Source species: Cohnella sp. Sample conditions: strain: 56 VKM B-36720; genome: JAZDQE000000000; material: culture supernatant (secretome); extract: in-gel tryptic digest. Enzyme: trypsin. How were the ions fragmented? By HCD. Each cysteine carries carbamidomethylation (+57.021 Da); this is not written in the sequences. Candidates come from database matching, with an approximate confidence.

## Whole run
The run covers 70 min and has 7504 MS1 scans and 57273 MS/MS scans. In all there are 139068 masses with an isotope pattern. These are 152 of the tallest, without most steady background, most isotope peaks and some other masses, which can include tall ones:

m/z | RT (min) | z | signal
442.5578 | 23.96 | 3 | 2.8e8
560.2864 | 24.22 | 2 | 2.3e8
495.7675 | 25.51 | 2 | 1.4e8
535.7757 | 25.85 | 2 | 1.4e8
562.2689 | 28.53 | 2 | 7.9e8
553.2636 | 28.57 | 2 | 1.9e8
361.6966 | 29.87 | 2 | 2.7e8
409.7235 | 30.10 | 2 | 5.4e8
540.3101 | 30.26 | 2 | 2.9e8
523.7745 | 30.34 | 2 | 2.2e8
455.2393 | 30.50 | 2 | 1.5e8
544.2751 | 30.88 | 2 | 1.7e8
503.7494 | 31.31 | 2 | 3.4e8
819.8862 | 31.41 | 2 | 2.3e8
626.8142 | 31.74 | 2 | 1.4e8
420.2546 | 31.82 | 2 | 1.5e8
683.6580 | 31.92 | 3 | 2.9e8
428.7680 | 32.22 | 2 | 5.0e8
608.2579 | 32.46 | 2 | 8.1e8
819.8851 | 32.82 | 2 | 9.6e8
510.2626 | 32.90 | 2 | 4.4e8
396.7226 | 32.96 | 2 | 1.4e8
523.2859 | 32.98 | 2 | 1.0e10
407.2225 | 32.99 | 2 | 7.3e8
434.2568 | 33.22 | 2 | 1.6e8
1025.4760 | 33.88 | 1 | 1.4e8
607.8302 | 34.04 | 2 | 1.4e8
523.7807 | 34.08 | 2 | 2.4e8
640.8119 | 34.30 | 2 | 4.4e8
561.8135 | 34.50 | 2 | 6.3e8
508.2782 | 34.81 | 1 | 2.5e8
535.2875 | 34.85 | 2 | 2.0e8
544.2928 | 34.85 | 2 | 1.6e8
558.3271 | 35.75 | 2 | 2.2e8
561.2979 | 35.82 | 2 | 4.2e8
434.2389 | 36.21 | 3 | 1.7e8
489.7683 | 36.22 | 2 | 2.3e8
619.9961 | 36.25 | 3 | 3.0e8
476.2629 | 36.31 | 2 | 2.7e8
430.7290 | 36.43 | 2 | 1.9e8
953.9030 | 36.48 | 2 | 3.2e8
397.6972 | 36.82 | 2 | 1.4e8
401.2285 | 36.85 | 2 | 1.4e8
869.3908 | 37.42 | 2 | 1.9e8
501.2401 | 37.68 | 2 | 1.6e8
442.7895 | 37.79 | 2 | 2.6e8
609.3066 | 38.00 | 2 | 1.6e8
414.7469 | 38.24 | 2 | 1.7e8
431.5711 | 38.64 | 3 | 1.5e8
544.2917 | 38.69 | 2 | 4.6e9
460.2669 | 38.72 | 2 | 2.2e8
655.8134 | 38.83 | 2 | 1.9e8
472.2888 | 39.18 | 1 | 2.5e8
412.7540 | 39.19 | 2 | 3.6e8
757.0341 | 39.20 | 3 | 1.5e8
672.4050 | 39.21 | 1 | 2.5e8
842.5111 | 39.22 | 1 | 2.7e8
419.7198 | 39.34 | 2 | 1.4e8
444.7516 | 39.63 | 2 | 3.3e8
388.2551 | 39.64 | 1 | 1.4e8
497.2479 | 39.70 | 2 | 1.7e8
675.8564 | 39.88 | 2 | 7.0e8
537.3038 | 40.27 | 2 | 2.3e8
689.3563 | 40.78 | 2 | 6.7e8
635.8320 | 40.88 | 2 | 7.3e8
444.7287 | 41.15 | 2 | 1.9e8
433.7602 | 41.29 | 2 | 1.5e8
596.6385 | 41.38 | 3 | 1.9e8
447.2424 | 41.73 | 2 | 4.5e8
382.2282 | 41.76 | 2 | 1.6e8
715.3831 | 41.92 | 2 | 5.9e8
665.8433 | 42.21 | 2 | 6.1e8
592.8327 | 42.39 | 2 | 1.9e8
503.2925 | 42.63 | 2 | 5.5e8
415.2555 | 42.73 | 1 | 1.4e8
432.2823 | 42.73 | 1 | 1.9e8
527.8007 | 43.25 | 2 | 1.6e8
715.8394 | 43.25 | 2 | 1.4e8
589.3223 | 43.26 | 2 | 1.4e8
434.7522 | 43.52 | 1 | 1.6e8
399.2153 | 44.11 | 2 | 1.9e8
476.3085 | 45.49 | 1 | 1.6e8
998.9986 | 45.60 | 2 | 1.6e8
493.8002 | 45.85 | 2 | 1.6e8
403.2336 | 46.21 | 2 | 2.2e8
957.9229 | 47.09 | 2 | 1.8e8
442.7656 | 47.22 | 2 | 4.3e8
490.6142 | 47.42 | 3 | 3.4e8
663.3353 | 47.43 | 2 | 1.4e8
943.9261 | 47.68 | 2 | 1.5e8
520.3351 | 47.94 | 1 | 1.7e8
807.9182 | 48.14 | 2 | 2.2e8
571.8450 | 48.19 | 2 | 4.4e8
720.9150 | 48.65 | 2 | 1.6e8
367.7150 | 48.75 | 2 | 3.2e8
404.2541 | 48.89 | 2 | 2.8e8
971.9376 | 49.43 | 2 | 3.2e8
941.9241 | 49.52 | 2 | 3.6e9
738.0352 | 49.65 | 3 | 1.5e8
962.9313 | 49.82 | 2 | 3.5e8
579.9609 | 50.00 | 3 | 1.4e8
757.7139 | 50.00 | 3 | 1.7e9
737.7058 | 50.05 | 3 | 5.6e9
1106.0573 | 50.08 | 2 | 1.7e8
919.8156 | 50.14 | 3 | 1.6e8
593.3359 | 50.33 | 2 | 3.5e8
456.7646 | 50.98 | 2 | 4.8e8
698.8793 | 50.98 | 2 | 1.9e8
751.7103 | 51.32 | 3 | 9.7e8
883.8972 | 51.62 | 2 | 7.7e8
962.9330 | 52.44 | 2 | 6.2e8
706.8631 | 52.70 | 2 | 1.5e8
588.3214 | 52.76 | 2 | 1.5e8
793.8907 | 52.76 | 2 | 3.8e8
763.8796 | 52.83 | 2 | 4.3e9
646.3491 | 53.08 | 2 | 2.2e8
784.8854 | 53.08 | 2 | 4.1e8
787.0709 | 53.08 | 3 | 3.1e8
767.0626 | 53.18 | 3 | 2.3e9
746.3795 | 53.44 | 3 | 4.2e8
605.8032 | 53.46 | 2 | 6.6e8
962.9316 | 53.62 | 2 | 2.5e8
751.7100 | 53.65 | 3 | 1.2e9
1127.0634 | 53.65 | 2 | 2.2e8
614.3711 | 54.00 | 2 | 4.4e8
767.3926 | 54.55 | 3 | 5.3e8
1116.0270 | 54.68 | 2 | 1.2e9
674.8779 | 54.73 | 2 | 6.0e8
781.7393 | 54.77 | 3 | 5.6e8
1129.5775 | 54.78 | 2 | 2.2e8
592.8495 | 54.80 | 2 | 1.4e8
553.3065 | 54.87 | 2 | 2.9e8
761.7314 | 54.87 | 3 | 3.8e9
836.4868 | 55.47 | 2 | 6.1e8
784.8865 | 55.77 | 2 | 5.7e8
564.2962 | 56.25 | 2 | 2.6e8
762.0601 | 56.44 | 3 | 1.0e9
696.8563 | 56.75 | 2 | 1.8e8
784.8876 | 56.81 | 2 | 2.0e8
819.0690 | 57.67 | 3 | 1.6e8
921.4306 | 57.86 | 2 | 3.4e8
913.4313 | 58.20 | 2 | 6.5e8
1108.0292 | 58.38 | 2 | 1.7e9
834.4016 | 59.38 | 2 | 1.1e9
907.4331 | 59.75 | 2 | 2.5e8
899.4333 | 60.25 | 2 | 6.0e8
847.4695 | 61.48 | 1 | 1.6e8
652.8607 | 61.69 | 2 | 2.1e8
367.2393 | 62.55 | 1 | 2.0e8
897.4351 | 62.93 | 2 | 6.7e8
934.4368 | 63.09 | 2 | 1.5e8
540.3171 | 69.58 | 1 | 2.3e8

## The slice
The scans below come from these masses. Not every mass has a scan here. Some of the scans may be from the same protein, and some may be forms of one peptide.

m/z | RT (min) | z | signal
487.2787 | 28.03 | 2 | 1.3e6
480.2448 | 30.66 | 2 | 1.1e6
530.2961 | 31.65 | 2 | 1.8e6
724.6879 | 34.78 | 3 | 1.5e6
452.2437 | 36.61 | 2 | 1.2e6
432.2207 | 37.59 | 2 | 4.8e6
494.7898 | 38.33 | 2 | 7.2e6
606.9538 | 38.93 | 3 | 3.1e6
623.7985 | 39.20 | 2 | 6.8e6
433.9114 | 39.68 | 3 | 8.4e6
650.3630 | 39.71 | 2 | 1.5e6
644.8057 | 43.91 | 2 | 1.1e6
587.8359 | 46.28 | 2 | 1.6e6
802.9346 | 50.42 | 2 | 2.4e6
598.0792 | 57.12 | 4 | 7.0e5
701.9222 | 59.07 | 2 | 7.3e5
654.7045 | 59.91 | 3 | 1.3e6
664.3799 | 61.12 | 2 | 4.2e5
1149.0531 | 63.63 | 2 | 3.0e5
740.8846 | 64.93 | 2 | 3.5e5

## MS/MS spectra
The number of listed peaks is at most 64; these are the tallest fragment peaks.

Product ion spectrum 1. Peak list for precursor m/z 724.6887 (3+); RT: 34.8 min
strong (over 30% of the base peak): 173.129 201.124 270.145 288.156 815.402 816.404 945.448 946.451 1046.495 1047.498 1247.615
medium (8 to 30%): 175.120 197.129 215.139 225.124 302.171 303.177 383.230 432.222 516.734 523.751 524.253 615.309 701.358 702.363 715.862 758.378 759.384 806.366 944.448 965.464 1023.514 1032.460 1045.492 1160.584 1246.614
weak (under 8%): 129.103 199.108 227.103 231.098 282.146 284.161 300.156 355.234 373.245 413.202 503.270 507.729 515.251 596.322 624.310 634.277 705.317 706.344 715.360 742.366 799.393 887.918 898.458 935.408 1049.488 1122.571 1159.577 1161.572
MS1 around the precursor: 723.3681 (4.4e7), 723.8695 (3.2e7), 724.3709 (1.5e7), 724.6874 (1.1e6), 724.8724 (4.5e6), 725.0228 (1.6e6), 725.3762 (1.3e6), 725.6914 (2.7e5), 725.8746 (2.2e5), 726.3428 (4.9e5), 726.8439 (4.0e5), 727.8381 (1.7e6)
Fragment matches: no ion series assigned
Peptide: no peptide assigned

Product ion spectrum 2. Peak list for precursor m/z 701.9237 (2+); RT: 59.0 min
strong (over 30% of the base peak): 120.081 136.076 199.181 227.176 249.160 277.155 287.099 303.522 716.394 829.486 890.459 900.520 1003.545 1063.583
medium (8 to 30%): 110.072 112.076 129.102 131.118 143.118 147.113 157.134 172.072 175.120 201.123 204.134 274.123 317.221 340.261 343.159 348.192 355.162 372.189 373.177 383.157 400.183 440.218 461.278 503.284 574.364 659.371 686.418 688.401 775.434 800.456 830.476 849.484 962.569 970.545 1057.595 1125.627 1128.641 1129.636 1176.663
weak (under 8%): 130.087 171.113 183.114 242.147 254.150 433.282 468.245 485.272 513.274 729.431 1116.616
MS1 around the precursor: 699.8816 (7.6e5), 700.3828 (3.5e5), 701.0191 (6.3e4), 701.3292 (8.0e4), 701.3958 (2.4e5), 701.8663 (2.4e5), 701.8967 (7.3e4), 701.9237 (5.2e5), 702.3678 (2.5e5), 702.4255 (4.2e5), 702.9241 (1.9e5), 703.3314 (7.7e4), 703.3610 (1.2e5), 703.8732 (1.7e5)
Fragment matches: 227.18 = b2, 136.08 = Imm-Y, 716.39 = y8, 199.18 = a2, 249.16 = internal-IY-CO, 1063.58 = y11, 277.16 = internal-IY, 900.52 = y10, 829.49 = y9, 461.28 = internal-LIYA, 348.19 = internal-IYA, 1176.66 = y12, 340.26 = b3, 129.10 = y1-H2O, 659.37 = y7, 204.13 = y2, 503.28 = y5, 574.36 = b5, 147.11 = y1, 143.12 = internal-LG-CO, 317.22 = y3, 343.16 = internal-GVGE, 171.11 = internal-LG, 130.09 = y1-NH3, 485.27 = y5-H2O
Peptide: LLIYALGGVGEIGK
Certainty: near certain, 99%

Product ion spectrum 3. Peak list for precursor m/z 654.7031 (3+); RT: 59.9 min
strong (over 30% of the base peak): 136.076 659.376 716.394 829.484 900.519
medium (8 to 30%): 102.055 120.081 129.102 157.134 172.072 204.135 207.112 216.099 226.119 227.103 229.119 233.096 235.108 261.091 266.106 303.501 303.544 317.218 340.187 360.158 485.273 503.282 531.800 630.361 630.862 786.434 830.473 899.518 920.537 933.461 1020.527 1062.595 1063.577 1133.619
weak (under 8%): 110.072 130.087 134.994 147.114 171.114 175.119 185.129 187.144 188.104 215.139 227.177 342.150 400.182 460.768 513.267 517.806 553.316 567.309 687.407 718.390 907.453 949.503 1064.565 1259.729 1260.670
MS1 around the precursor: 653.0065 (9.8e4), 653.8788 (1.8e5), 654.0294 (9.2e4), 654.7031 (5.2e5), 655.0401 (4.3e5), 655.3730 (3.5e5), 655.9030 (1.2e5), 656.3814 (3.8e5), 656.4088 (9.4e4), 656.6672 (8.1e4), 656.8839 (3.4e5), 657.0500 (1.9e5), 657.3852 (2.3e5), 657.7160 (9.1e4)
Fragment matches: no ion series assigned
Peptide: not identified

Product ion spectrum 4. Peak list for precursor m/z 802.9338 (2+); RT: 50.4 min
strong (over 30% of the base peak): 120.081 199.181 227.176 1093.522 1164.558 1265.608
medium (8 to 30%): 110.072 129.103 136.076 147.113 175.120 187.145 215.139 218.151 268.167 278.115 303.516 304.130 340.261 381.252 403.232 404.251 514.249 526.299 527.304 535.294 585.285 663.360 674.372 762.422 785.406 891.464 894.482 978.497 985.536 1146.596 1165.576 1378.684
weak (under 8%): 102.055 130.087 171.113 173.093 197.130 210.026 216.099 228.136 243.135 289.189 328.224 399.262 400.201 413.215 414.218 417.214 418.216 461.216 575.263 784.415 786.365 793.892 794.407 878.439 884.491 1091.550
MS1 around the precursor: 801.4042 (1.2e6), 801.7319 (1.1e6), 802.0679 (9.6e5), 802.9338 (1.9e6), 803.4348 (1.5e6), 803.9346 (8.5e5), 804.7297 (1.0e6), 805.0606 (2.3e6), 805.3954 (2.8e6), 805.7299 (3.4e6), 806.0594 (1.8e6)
Fragment matches: 227.18 = b2, 1265.61 = y12, 199.18 = a2, 1093.52 = y10, 1164.56 = y11, 129.10 = y1-H2O, 215.14 = internal-IT, 1378.68 = y13, 978.50 = y9, 404.25 = y4, 147.11 = y1, 762.42 = y7, 535.29 = y5, 187.15 = internal-IT-CO, 340.26 = b3, 891.46 = y8, 399.26 = internal-LITA, 102.06 = Imm-E, 130.09 = y1-NH3, 328.22 = internal-LIT, 173.09 = internal-TA, 228.14 = internal-VQ, 197.13 = internal-IT-H2O
Peptide: ILITADSEVQMGSIK
Certainty: near certain, 99%

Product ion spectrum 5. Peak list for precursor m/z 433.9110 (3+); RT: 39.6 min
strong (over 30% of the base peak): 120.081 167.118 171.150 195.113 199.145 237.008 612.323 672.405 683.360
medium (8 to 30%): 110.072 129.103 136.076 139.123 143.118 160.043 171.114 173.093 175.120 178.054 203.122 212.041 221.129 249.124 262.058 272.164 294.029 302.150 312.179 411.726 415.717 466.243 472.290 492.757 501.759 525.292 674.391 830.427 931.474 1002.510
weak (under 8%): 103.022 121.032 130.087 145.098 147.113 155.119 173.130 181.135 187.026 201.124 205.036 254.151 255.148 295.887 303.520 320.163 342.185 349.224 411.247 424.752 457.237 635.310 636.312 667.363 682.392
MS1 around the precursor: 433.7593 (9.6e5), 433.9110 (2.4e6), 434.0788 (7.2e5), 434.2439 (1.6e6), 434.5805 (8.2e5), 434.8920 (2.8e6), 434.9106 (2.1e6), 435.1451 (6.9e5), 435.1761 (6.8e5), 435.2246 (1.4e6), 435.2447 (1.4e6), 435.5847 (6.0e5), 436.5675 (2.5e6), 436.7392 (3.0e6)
Fragment matches: 171.15 = a2, 683.36 = y6, 199.15 = b2, 120.08 = Imm-F, 612.32 = y5, 830.43 = y7, 175.12 = y1, 171.11 = internal-VA, 221.13 = internal-TF-CO, 931.47 = y8, 143.12 = internal-VA-CO, 466.24 = y8++, 312.18 = y2, 415.72 = y7++, 110.07 = Imm-H, 1002.51 = y9, 173.09 = internal-AT, 501.76 = y9++, 249.12 = internal-TF, 525.29 = y4, 492.76 = y9-H2O++, 302.15 = internal-ATF-H2O, 342.19 = y6++, 457.24 = y8-H2O++, 145.10 = internal-AT-CO, 320.16 = internal-ATF, 181.14 = b2-H2O, 411.25 = y3
Peptide: VVVATFASNVHR
Certainty: near certain, 99%

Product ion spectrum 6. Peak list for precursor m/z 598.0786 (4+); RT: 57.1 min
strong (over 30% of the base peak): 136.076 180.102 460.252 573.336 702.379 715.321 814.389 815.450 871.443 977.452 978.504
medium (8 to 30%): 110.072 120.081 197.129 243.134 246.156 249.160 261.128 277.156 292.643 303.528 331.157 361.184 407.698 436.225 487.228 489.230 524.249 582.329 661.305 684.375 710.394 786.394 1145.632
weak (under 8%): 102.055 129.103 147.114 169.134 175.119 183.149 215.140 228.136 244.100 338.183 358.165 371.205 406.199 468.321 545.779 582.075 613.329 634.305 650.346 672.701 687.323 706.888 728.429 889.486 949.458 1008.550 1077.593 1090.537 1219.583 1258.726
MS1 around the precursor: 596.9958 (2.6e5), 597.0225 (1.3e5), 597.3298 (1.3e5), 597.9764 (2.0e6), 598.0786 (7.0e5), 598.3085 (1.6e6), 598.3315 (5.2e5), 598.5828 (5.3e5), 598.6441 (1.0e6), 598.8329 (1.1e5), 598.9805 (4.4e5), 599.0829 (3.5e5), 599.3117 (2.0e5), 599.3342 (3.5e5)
Fragment matches: 136.08 = Imm-Y, 871.44 = y7, 436.23 = y7++, 120.08 = Imm-F, 261.13 = b2, 331.16 = y5++, 661.31 = y5, 524.25 = y4, 110.07 = Imm-H, 582.33 = parent-CH4SO++++ isotope, 197.13 = b2-CH4SO, 710.39 = y17+++, 582.08 = parent-CH4SO++++, 672.70 = y16+++, 1008.55 = y16++, 338.18 = y2, 175.12 = y1, 102.06 = Imm-E
Peptide: LM(ox)LNLIRPQYFIPIHGEYR
Certainty: very likely, 90%
Likely co-fragmented peptide: RGDSAPMVYLELVDRA (3+, m/z 597.97): 246.16 = y2, 361.18 = y3, 460.25 = y4, 487.23 = b5, 573.34 = y5, 702.38 = y6, 715.32 = b7, 814.39 = b8, 977.45 = b9, 1077.59 = y9, 1090.54 = b10, 1219.58 = b11

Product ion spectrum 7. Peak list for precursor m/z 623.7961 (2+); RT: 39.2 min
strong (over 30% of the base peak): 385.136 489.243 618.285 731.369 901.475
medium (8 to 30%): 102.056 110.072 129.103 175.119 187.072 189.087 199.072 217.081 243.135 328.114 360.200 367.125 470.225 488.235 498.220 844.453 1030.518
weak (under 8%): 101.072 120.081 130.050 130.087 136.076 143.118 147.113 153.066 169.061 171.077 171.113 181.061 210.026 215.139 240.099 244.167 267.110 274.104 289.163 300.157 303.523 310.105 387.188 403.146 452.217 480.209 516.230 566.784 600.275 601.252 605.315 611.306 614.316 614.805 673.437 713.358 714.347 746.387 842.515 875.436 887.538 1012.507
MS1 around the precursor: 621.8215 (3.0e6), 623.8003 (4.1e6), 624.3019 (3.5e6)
Fragment matches: 731.37 = y6, 618.29 = y5, 385.14 = b4-H2O, 901.48 = y8, 489.24 = y4, 187.07 = internal-EG, 102.06 = a1, 199.07 = b2-H2O, 498.22 = b5-H2O, 360.20 = y3, 844.45 = y7, 1030.52 = y9, 328.11 = b3-H2O, 217.08 = b2, 175.12 = y1, 189.09 = a2, 243.14 = internal-LE, 488.24 = a5, 215.14 = internal-LE-CO, 600.28 = y5-H2O, 300.16 = internal-EGL, 289.16 = y2, 274.10 = internal-SEG, 143.12 = internal-GL-CO, 516.23 = b5, 171.11 = internal-GL, 403.15 = b4, 611.31 = b6-H2O, 169.06 = internal-EG-H2O, 1012.51 = y9-H2O, 387.19 = internal-SEGL, 714.35 = y6-NH3, 713.36 = y6-H2O
Peptide: ESEGLLEEANR
Certainty: very likely, 90%

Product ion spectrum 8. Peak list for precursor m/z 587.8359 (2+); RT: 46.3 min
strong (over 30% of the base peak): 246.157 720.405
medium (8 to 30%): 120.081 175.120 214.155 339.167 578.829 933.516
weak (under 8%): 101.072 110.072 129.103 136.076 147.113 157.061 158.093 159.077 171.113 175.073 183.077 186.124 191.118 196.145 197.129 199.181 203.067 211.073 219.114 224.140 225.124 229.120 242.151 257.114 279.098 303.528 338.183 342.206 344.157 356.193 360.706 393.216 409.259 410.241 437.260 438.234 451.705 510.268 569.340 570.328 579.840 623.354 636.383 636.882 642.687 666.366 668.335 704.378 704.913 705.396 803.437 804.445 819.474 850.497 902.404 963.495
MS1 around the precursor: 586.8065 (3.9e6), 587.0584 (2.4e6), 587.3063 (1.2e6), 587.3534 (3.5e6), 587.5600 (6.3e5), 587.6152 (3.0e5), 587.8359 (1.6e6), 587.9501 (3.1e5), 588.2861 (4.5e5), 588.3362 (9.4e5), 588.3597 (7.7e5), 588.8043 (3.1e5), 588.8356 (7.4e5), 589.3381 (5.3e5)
Fragment matches: 720.41 = y6, 175.12 = y1, 339.17 = b3-NH3, 933.52 = y8, 578.83 = parent-H2O++, 214.16 = a2, 136.08 = Imm-Y, 242.15 = b2, 356.19 = b3, 225.12 = b2-NH3, 338.18 = b3-H2O, 410.24 = y7++, 224.14 = b2-H2O, 819.47 = y7, 101.07 = a1, 510.27 = y4, 158.09 = y1-NH3, 360.71 = y6++, 438.23 = b4-NH3, 623.35 = y5
Peptide: QLNVPIYATR
Certainty: near certain, 99%

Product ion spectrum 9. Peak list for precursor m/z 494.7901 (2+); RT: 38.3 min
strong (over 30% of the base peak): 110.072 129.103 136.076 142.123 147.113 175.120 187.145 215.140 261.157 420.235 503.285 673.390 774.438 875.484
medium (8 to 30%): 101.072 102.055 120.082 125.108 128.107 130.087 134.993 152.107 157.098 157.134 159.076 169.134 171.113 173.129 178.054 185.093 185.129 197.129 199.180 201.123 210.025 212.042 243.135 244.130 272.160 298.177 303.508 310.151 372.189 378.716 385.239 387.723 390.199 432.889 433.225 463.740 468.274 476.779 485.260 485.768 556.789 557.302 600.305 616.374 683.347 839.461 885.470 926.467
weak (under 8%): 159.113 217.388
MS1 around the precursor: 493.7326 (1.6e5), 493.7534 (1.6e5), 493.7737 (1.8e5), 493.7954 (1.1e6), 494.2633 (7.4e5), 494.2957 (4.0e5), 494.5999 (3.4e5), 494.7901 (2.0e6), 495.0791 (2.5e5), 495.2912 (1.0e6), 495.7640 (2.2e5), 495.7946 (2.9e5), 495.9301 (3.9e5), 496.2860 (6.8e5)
Fragment matches: 774.44 = y7, 187.15 = a2, 129.10 = y1-H2O, 215.14 = b2, 673.39 = y6, 261.16 = y2, 875.48 = y8, 503.29 = y4, 147.11 = y1, 197.13 = b2-H2O, 130.09 = y1-NH3, 390.20 = y3, 372.19 = y3-H2O, 272.16 = internal-TGL, 616.37 = y5, 298.18 = b3-H2O, 171.11 = internal-GL, 102.06 = Imm-E, 244.13 = y2-NH3, 159.08 = internal-TG, 387.72 = y7++, 378.72 = y7-H2O++, 243.14 = internal-IE
Peptide: LTTGLIENK
Certainty: near certain, 99%

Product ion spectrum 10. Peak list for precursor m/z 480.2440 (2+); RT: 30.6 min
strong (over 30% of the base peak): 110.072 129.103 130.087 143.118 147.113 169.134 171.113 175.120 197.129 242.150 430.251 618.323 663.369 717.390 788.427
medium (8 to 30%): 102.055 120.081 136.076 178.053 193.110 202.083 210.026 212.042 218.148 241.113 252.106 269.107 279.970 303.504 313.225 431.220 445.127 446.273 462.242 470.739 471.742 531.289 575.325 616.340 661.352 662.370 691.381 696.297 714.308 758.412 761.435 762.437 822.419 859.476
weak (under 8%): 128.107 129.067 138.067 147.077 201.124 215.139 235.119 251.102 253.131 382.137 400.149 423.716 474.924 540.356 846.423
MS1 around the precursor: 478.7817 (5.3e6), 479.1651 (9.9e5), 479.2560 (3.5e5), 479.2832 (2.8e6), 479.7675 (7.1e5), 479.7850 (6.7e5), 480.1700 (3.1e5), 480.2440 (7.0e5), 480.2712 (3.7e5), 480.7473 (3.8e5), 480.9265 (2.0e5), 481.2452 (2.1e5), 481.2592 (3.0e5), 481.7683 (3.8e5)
Fragment matches: 110.07 = Imm-H, 129.10 = y1-H2O, 147.11 = y1, 130.09 = y1-NH3, 269.11 = b2, 691.38 = y6, 822.42 = y7, 241.11 = a2, 400.15 = b3, 382.14 = b3-H2O
Peptide: HMMLKDGK
Certainty: very likely, 95%

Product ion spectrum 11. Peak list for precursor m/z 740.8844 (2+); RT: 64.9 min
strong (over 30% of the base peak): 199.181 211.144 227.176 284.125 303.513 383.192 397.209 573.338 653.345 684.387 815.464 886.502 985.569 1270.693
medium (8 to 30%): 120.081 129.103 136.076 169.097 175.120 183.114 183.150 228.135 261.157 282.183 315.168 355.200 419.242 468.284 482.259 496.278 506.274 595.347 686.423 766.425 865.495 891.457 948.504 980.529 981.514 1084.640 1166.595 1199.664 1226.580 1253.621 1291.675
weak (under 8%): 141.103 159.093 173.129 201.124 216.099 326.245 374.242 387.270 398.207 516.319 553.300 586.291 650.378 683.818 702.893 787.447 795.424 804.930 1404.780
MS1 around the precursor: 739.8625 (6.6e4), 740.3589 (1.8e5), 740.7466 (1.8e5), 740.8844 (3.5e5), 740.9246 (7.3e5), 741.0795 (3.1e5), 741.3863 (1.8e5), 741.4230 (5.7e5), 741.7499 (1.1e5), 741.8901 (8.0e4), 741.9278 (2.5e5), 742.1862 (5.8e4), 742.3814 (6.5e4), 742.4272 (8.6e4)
Fragment matches: 653.35 = y5, 980.53 = y8, 766.43 = y6, 228.14 = b2, 482.26 = y8-NH3++, 120.08 = Imm-F, 506.27 = y4, 865.50 = y7, 1253.62 = y10, 175.12 = y1, 1166.60 = y9, 419.24 = y3, 315.17 = b3, 159.09 = Imm-W
Peptide: LNSWDVLFSPFR
Certainty: near certain, 99%

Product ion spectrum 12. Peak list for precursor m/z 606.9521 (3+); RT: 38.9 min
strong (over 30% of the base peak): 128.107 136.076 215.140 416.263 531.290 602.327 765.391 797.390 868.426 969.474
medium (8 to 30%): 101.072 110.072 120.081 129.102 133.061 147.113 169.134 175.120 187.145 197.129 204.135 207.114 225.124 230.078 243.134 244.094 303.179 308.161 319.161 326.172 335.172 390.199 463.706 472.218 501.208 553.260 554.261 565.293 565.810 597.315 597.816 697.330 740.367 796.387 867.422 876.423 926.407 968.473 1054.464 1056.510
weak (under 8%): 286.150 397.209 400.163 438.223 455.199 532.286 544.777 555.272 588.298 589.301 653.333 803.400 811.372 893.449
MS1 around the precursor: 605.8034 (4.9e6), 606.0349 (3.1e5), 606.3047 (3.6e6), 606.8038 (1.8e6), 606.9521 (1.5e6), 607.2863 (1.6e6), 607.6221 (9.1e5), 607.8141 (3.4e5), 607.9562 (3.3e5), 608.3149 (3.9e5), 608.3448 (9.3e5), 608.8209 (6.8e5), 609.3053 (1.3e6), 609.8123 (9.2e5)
Fragment matches: 602.33 = y5, 765.39 = y6, 136.08 = Imm-Y, 531.29 = y4, 416.26 = y3, 501.21 = b4, 175.12 = y1, 554.26 = internal-PVNDQ, 120.08 = Imm-F, 697.33 = b6, 463.71 = b8++, 110.07 = Imm-H, 101.07 = Imm-Q, 1054.46 = b9, 876.42 = y7-NH3, 303.18 = y2, 926.41 = b8, 811.37 = b7, 400.16 = b3, 893.45 = y7, 438.22 = y7-H2O++, 286.15 = y2-NH3
Peptide: FDHTPVNDQYADLQR
Certainty: near certain, 99%

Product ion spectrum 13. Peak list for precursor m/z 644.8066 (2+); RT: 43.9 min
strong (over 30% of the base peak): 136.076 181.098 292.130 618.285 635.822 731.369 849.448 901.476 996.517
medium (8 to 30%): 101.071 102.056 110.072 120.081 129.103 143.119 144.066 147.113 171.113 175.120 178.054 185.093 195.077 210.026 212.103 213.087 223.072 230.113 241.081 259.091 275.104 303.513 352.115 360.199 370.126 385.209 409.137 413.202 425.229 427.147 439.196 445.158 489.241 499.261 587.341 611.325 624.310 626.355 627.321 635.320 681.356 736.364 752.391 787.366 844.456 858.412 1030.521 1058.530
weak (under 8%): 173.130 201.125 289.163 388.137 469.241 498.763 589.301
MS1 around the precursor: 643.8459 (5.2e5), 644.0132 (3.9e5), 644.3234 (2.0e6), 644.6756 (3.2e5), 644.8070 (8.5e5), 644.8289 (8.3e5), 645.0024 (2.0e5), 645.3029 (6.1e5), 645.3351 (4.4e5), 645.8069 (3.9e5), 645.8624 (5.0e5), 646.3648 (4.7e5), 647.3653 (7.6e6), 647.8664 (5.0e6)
Compared with scan 7, the neutral mass is about 42.02 Da heavier. Shared peaks include that scan's y2, y3, y4, y5, y6, y7, y8 and y9. Moved by the same mass: that scan's b4 to 445.16.
Fragment matches: 731.37 = y6, 618.29 = y5, 901.48 = y8, 175.12 = y1, 489.24 = y4, 241.08 = b2-H2O, 445.16 = b4, 1030.52 = y9, 427.15 = b4-H2O, 844.46 = y7, 102.06 = Imm-E, 360.20 = y3, 259.09 = b2, 144.07 = a1, 370.13 = b3-H2O, 289.16 = y2, 388.14 = b3
Peptide: (ac)-ESEGLLEEANR
Certainty: likely, 80%

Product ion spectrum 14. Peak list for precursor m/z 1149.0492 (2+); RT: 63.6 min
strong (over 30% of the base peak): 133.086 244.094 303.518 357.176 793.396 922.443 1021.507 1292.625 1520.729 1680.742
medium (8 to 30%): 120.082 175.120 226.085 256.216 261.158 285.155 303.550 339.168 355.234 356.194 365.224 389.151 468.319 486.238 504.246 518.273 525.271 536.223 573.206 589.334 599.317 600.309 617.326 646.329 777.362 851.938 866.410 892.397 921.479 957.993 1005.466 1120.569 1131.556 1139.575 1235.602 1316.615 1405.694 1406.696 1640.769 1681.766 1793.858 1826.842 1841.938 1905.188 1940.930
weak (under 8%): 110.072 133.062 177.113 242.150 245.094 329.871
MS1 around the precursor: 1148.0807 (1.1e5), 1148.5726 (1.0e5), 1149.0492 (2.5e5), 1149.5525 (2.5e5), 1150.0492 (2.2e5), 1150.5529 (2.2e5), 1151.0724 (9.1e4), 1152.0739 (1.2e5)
Fragment matches: 1292.63 = y12, 357.18 = b3, 922.44 = y8, 244.09 = b2, 1680.74 = y15, 1021.51 = y9, 793.40 = y7, 1520.73 = y14, 646.33 = y6, 175.12 = y1, 1120.57 = y10, 504.25 = b4, 1235.60 = y11, 518.27 = y5, 339.17 = b3-H2O, 1406.70 = y13 isotope, 1405.69 = y13, 486.24 = b4-H2O, 617.33 = b5, 589.33 = a5, 1793.86 = y16, 892.40 = b7, 599.32 = b5-H2O, 777.36 = b6, 389.15 = internal-LCD, 1005.47 = b8, 226.09 = b2-H2O, 1940.93 = y17, 600.31 = b5-NH3, 261.16 = internal-IF, 120.08 = Imm-F
Peptide: ENIFLCDIGDVVEFQNGTAR
Certainty: near certain, 99%

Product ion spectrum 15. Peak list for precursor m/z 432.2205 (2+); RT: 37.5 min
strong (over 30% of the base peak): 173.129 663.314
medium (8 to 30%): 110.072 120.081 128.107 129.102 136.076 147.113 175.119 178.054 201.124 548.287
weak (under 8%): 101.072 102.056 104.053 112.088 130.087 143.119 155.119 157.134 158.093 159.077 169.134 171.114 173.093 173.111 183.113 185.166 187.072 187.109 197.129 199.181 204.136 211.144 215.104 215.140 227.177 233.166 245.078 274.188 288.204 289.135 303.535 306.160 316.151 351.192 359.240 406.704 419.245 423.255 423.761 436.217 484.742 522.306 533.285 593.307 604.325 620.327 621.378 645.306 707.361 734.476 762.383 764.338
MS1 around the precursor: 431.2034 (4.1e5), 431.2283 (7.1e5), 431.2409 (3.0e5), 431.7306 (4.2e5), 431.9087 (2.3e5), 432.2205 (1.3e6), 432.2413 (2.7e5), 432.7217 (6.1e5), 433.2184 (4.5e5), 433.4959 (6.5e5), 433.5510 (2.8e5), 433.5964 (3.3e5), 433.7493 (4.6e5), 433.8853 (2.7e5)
Fragment matches: 173.13 = a2, 663.31 = y5, 175.12 = y1, 201.12 = b2, 548.29 = y4, 419.25 = y3, 104.05 = Imm-M, 762.38 = y6, 158.09 = y1-NH3, 306.16 = y2, 102.06 = Imm-E, 289.14 = y2-NH3, 245.08 = internal-DE, 187.11 = internal-VD-CO, 112.09 = Imm-R-NH3, 183.11 = b2-H2O, 316.15 = b3, 645.31 = y5-H2O, 215.10 = internal-VD
Peptide: TVDELMR
Certainty: near certain, 99%

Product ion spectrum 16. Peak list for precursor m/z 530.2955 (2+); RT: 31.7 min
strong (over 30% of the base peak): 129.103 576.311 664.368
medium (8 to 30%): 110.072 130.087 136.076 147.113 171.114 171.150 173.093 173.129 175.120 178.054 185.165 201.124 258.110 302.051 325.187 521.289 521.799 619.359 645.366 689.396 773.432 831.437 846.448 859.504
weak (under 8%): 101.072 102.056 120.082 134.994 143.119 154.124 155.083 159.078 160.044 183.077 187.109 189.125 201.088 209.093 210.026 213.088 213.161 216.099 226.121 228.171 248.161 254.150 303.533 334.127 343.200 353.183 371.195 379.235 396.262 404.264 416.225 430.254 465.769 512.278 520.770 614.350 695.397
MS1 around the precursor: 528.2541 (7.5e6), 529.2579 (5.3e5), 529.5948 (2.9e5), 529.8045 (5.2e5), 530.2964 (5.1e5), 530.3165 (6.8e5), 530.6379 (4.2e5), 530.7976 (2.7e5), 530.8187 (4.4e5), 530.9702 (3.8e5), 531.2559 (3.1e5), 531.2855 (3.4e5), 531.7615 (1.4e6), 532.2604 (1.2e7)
Fragment matches: 576.31 = y5, 689.40 = y6, 521.29 = parent-H2O++, 175.12 = y1, 258.11 = b3, 859.50 = y8, 173.09 = a2, 183.08 = b2-H2O, 404.26 = y3, 343.20 = a4, 430.25 = y8++, 102.06 = a1, 353.18 = b4-H2O, 465.77 = y9++, 371.20 = b4, 201.09 = b2
Peptide: EAGLLGDTKR
Certainty: near certain, 99%

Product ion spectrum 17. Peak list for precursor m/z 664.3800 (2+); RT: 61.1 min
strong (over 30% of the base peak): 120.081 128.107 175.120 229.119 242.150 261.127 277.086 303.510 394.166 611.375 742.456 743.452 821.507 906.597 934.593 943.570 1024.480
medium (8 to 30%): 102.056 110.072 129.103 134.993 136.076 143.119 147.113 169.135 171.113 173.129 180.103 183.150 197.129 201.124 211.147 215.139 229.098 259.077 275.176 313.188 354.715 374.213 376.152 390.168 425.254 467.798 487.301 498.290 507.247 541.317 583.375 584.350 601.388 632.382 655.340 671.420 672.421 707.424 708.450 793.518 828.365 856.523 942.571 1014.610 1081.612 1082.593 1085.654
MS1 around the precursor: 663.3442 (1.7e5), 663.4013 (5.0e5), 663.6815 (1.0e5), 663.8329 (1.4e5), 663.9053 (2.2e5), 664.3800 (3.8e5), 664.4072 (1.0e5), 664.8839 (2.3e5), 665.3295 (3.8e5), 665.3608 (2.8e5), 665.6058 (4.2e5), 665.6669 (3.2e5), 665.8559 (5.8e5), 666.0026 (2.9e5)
Fragment matches: 934.59 = b8, 821.51 = b7, 229.12 = y2-H2O, 611.38 = b5, 394.17 = y3, 943.57 = y8, 906.60 = a8, 1081.61 = b9, 632.38 = parent-CH4SO++, 541.32 = b9++, 354.72 = b6++, 390.17 = internal-IM(ox)E, 467.80 = b8++, 102.06 = Imm-E, 507.25 = y4, 498.29 = b4, 374.21 = internal-IIM(ox), 583.38 = a5, 376.15 = y3-H2O
Peptide: RPMILPIIM(ox)EV
Certainty: near certain, 99%

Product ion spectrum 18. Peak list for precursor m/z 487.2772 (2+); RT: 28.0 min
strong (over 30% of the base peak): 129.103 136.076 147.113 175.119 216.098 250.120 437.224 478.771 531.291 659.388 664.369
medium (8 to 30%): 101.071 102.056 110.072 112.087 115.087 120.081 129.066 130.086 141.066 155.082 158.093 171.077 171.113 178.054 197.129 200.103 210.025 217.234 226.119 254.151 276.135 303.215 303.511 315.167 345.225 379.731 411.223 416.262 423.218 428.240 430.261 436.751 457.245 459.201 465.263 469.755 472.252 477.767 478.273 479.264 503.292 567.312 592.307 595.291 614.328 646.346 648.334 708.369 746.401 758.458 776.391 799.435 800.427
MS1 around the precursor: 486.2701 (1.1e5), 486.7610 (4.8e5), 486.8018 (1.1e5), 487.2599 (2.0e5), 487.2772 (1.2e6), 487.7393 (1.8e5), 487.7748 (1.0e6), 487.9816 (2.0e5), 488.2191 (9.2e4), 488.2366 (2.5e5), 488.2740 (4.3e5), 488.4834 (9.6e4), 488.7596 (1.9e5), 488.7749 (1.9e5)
Fragment matches: 216.10 = b2, 659.39 = y6, 175.12 = y1, 531.29 = y5, 758.46 = y7, 416.26 = y4, 478.27 = parent-H2O++, 436.75 = y8++, 457.25 = internal-NVKD, 379.73 = y7++, 428.24 = y8-NH3++, 158.09 = y1-NH3, 315.17 = b3, 112.09 = Imm-R-NH3, 345.23 = y3, 799.44 = b8
Peptide: TNVKDALGR
Certainty: near certain, 99%

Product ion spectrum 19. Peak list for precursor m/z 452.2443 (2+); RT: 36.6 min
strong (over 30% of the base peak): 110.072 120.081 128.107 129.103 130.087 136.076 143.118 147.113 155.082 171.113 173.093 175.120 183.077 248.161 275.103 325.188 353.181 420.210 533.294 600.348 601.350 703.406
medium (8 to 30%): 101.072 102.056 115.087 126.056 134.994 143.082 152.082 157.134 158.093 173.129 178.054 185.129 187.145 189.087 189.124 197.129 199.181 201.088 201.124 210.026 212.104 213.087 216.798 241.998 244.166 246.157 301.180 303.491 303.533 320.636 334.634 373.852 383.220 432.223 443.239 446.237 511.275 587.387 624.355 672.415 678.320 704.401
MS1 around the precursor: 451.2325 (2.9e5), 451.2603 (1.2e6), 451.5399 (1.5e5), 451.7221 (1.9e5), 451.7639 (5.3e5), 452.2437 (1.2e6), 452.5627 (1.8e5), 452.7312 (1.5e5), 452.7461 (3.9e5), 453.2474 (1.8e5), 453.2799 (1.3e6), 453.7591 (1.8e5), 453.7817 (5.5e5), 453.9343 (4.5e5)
Against scan 16, this peptide measures about 156.10 Da lighter. Shared peaks include scan 16's b2. Moved by the same mass: scan 16's y3 to 248.16 (y2 here), y5 to 420.21 (y4 here), y6 to 533.29 (y5 here), y8 to 703.41 (y7 here).
Fragment matches: 533.29 = y5, 129.10 = y1-H2O, 420.21 = y4, 248.16 = y2, 147.11 = y1, 130.09 = y1-NH3, 703.41 = y7, 173.09 = a2, 353.18 = b4-H2O, 183.08 = b2-H2O, 102.06 = a1, 443.24 = parent-H2O++, 201.09 = b2
Peptide: EAGLLGDTK
Certainty: near certain, 98%

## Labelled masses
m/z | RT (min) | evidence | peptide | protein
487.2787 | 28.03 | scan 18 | TNVKDALGR | rnj
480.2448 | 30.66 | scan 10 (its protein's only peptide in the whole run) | HMMLKDGK | Carbohydrate ABC transporter substrate-binding protein (CUT1 family) (A0A3D9HZT4) (rests on one peptide)
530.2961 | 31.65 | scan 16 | EAGLLGDTKR | rnj
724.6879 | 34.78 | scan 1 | unknown | -
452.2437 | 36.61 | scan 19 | EAGLLGDTK | rnj
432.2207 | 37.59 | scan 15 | TVDELMR | rnj
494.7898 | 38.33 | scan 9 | LTTGLIENK | rnj
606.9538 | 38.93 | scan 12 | FDHTPVNDQYADLQR | rnj
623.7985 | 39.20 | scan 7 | ESEGLLEEANR | rnj
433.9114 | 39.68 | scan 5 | VVVATFASNVHR | rnj
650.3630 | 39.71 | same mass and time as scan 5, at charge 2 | VVVATFASNVHR | rnj
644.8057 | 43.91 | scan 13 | (ac)-ESEGLLEEANR (uncertain) | rnj, if the peptide is right
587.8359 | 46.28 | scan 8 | QLNVPIYATR | rnj
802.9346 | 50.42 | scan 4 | ILITADSEVQMGSIK | rnj
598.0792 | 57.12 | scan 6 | LM(ox)LNLIRPQYFIPIHGEYR | rnj
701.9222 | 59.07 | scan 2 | LLIYALGGVGEIGK | rnj
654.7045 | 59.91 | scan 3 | unknown | -
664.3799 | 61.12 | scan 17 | RPMILPIIM(ox)EV | rnj
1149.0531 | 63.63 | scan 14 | ENIFLCDIGDVVEFQNGTAR | rnj
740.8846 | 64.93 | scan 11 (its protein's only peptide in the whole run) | LNSWDVLFSPFR | Putative membrane protein (A0A3D9KRP7) (rests on one peptide)

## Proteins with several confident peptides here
- Scans 2, 4, 5, 6, 7, 8, 9, 12, 14, 15, 16, 17, 18 and 19: 14 peptides of Ribonuclease J (rnj, A0ABT6TJX5, Cohnella hashimotonis). These scans cover residues 10-23, 90-108, 111-135, 168-182, 228-239, 346-352, 380-398, 415-434, 500-510, 532-540 and 549-559 of its 559 residues. Scan 13 may belong here too.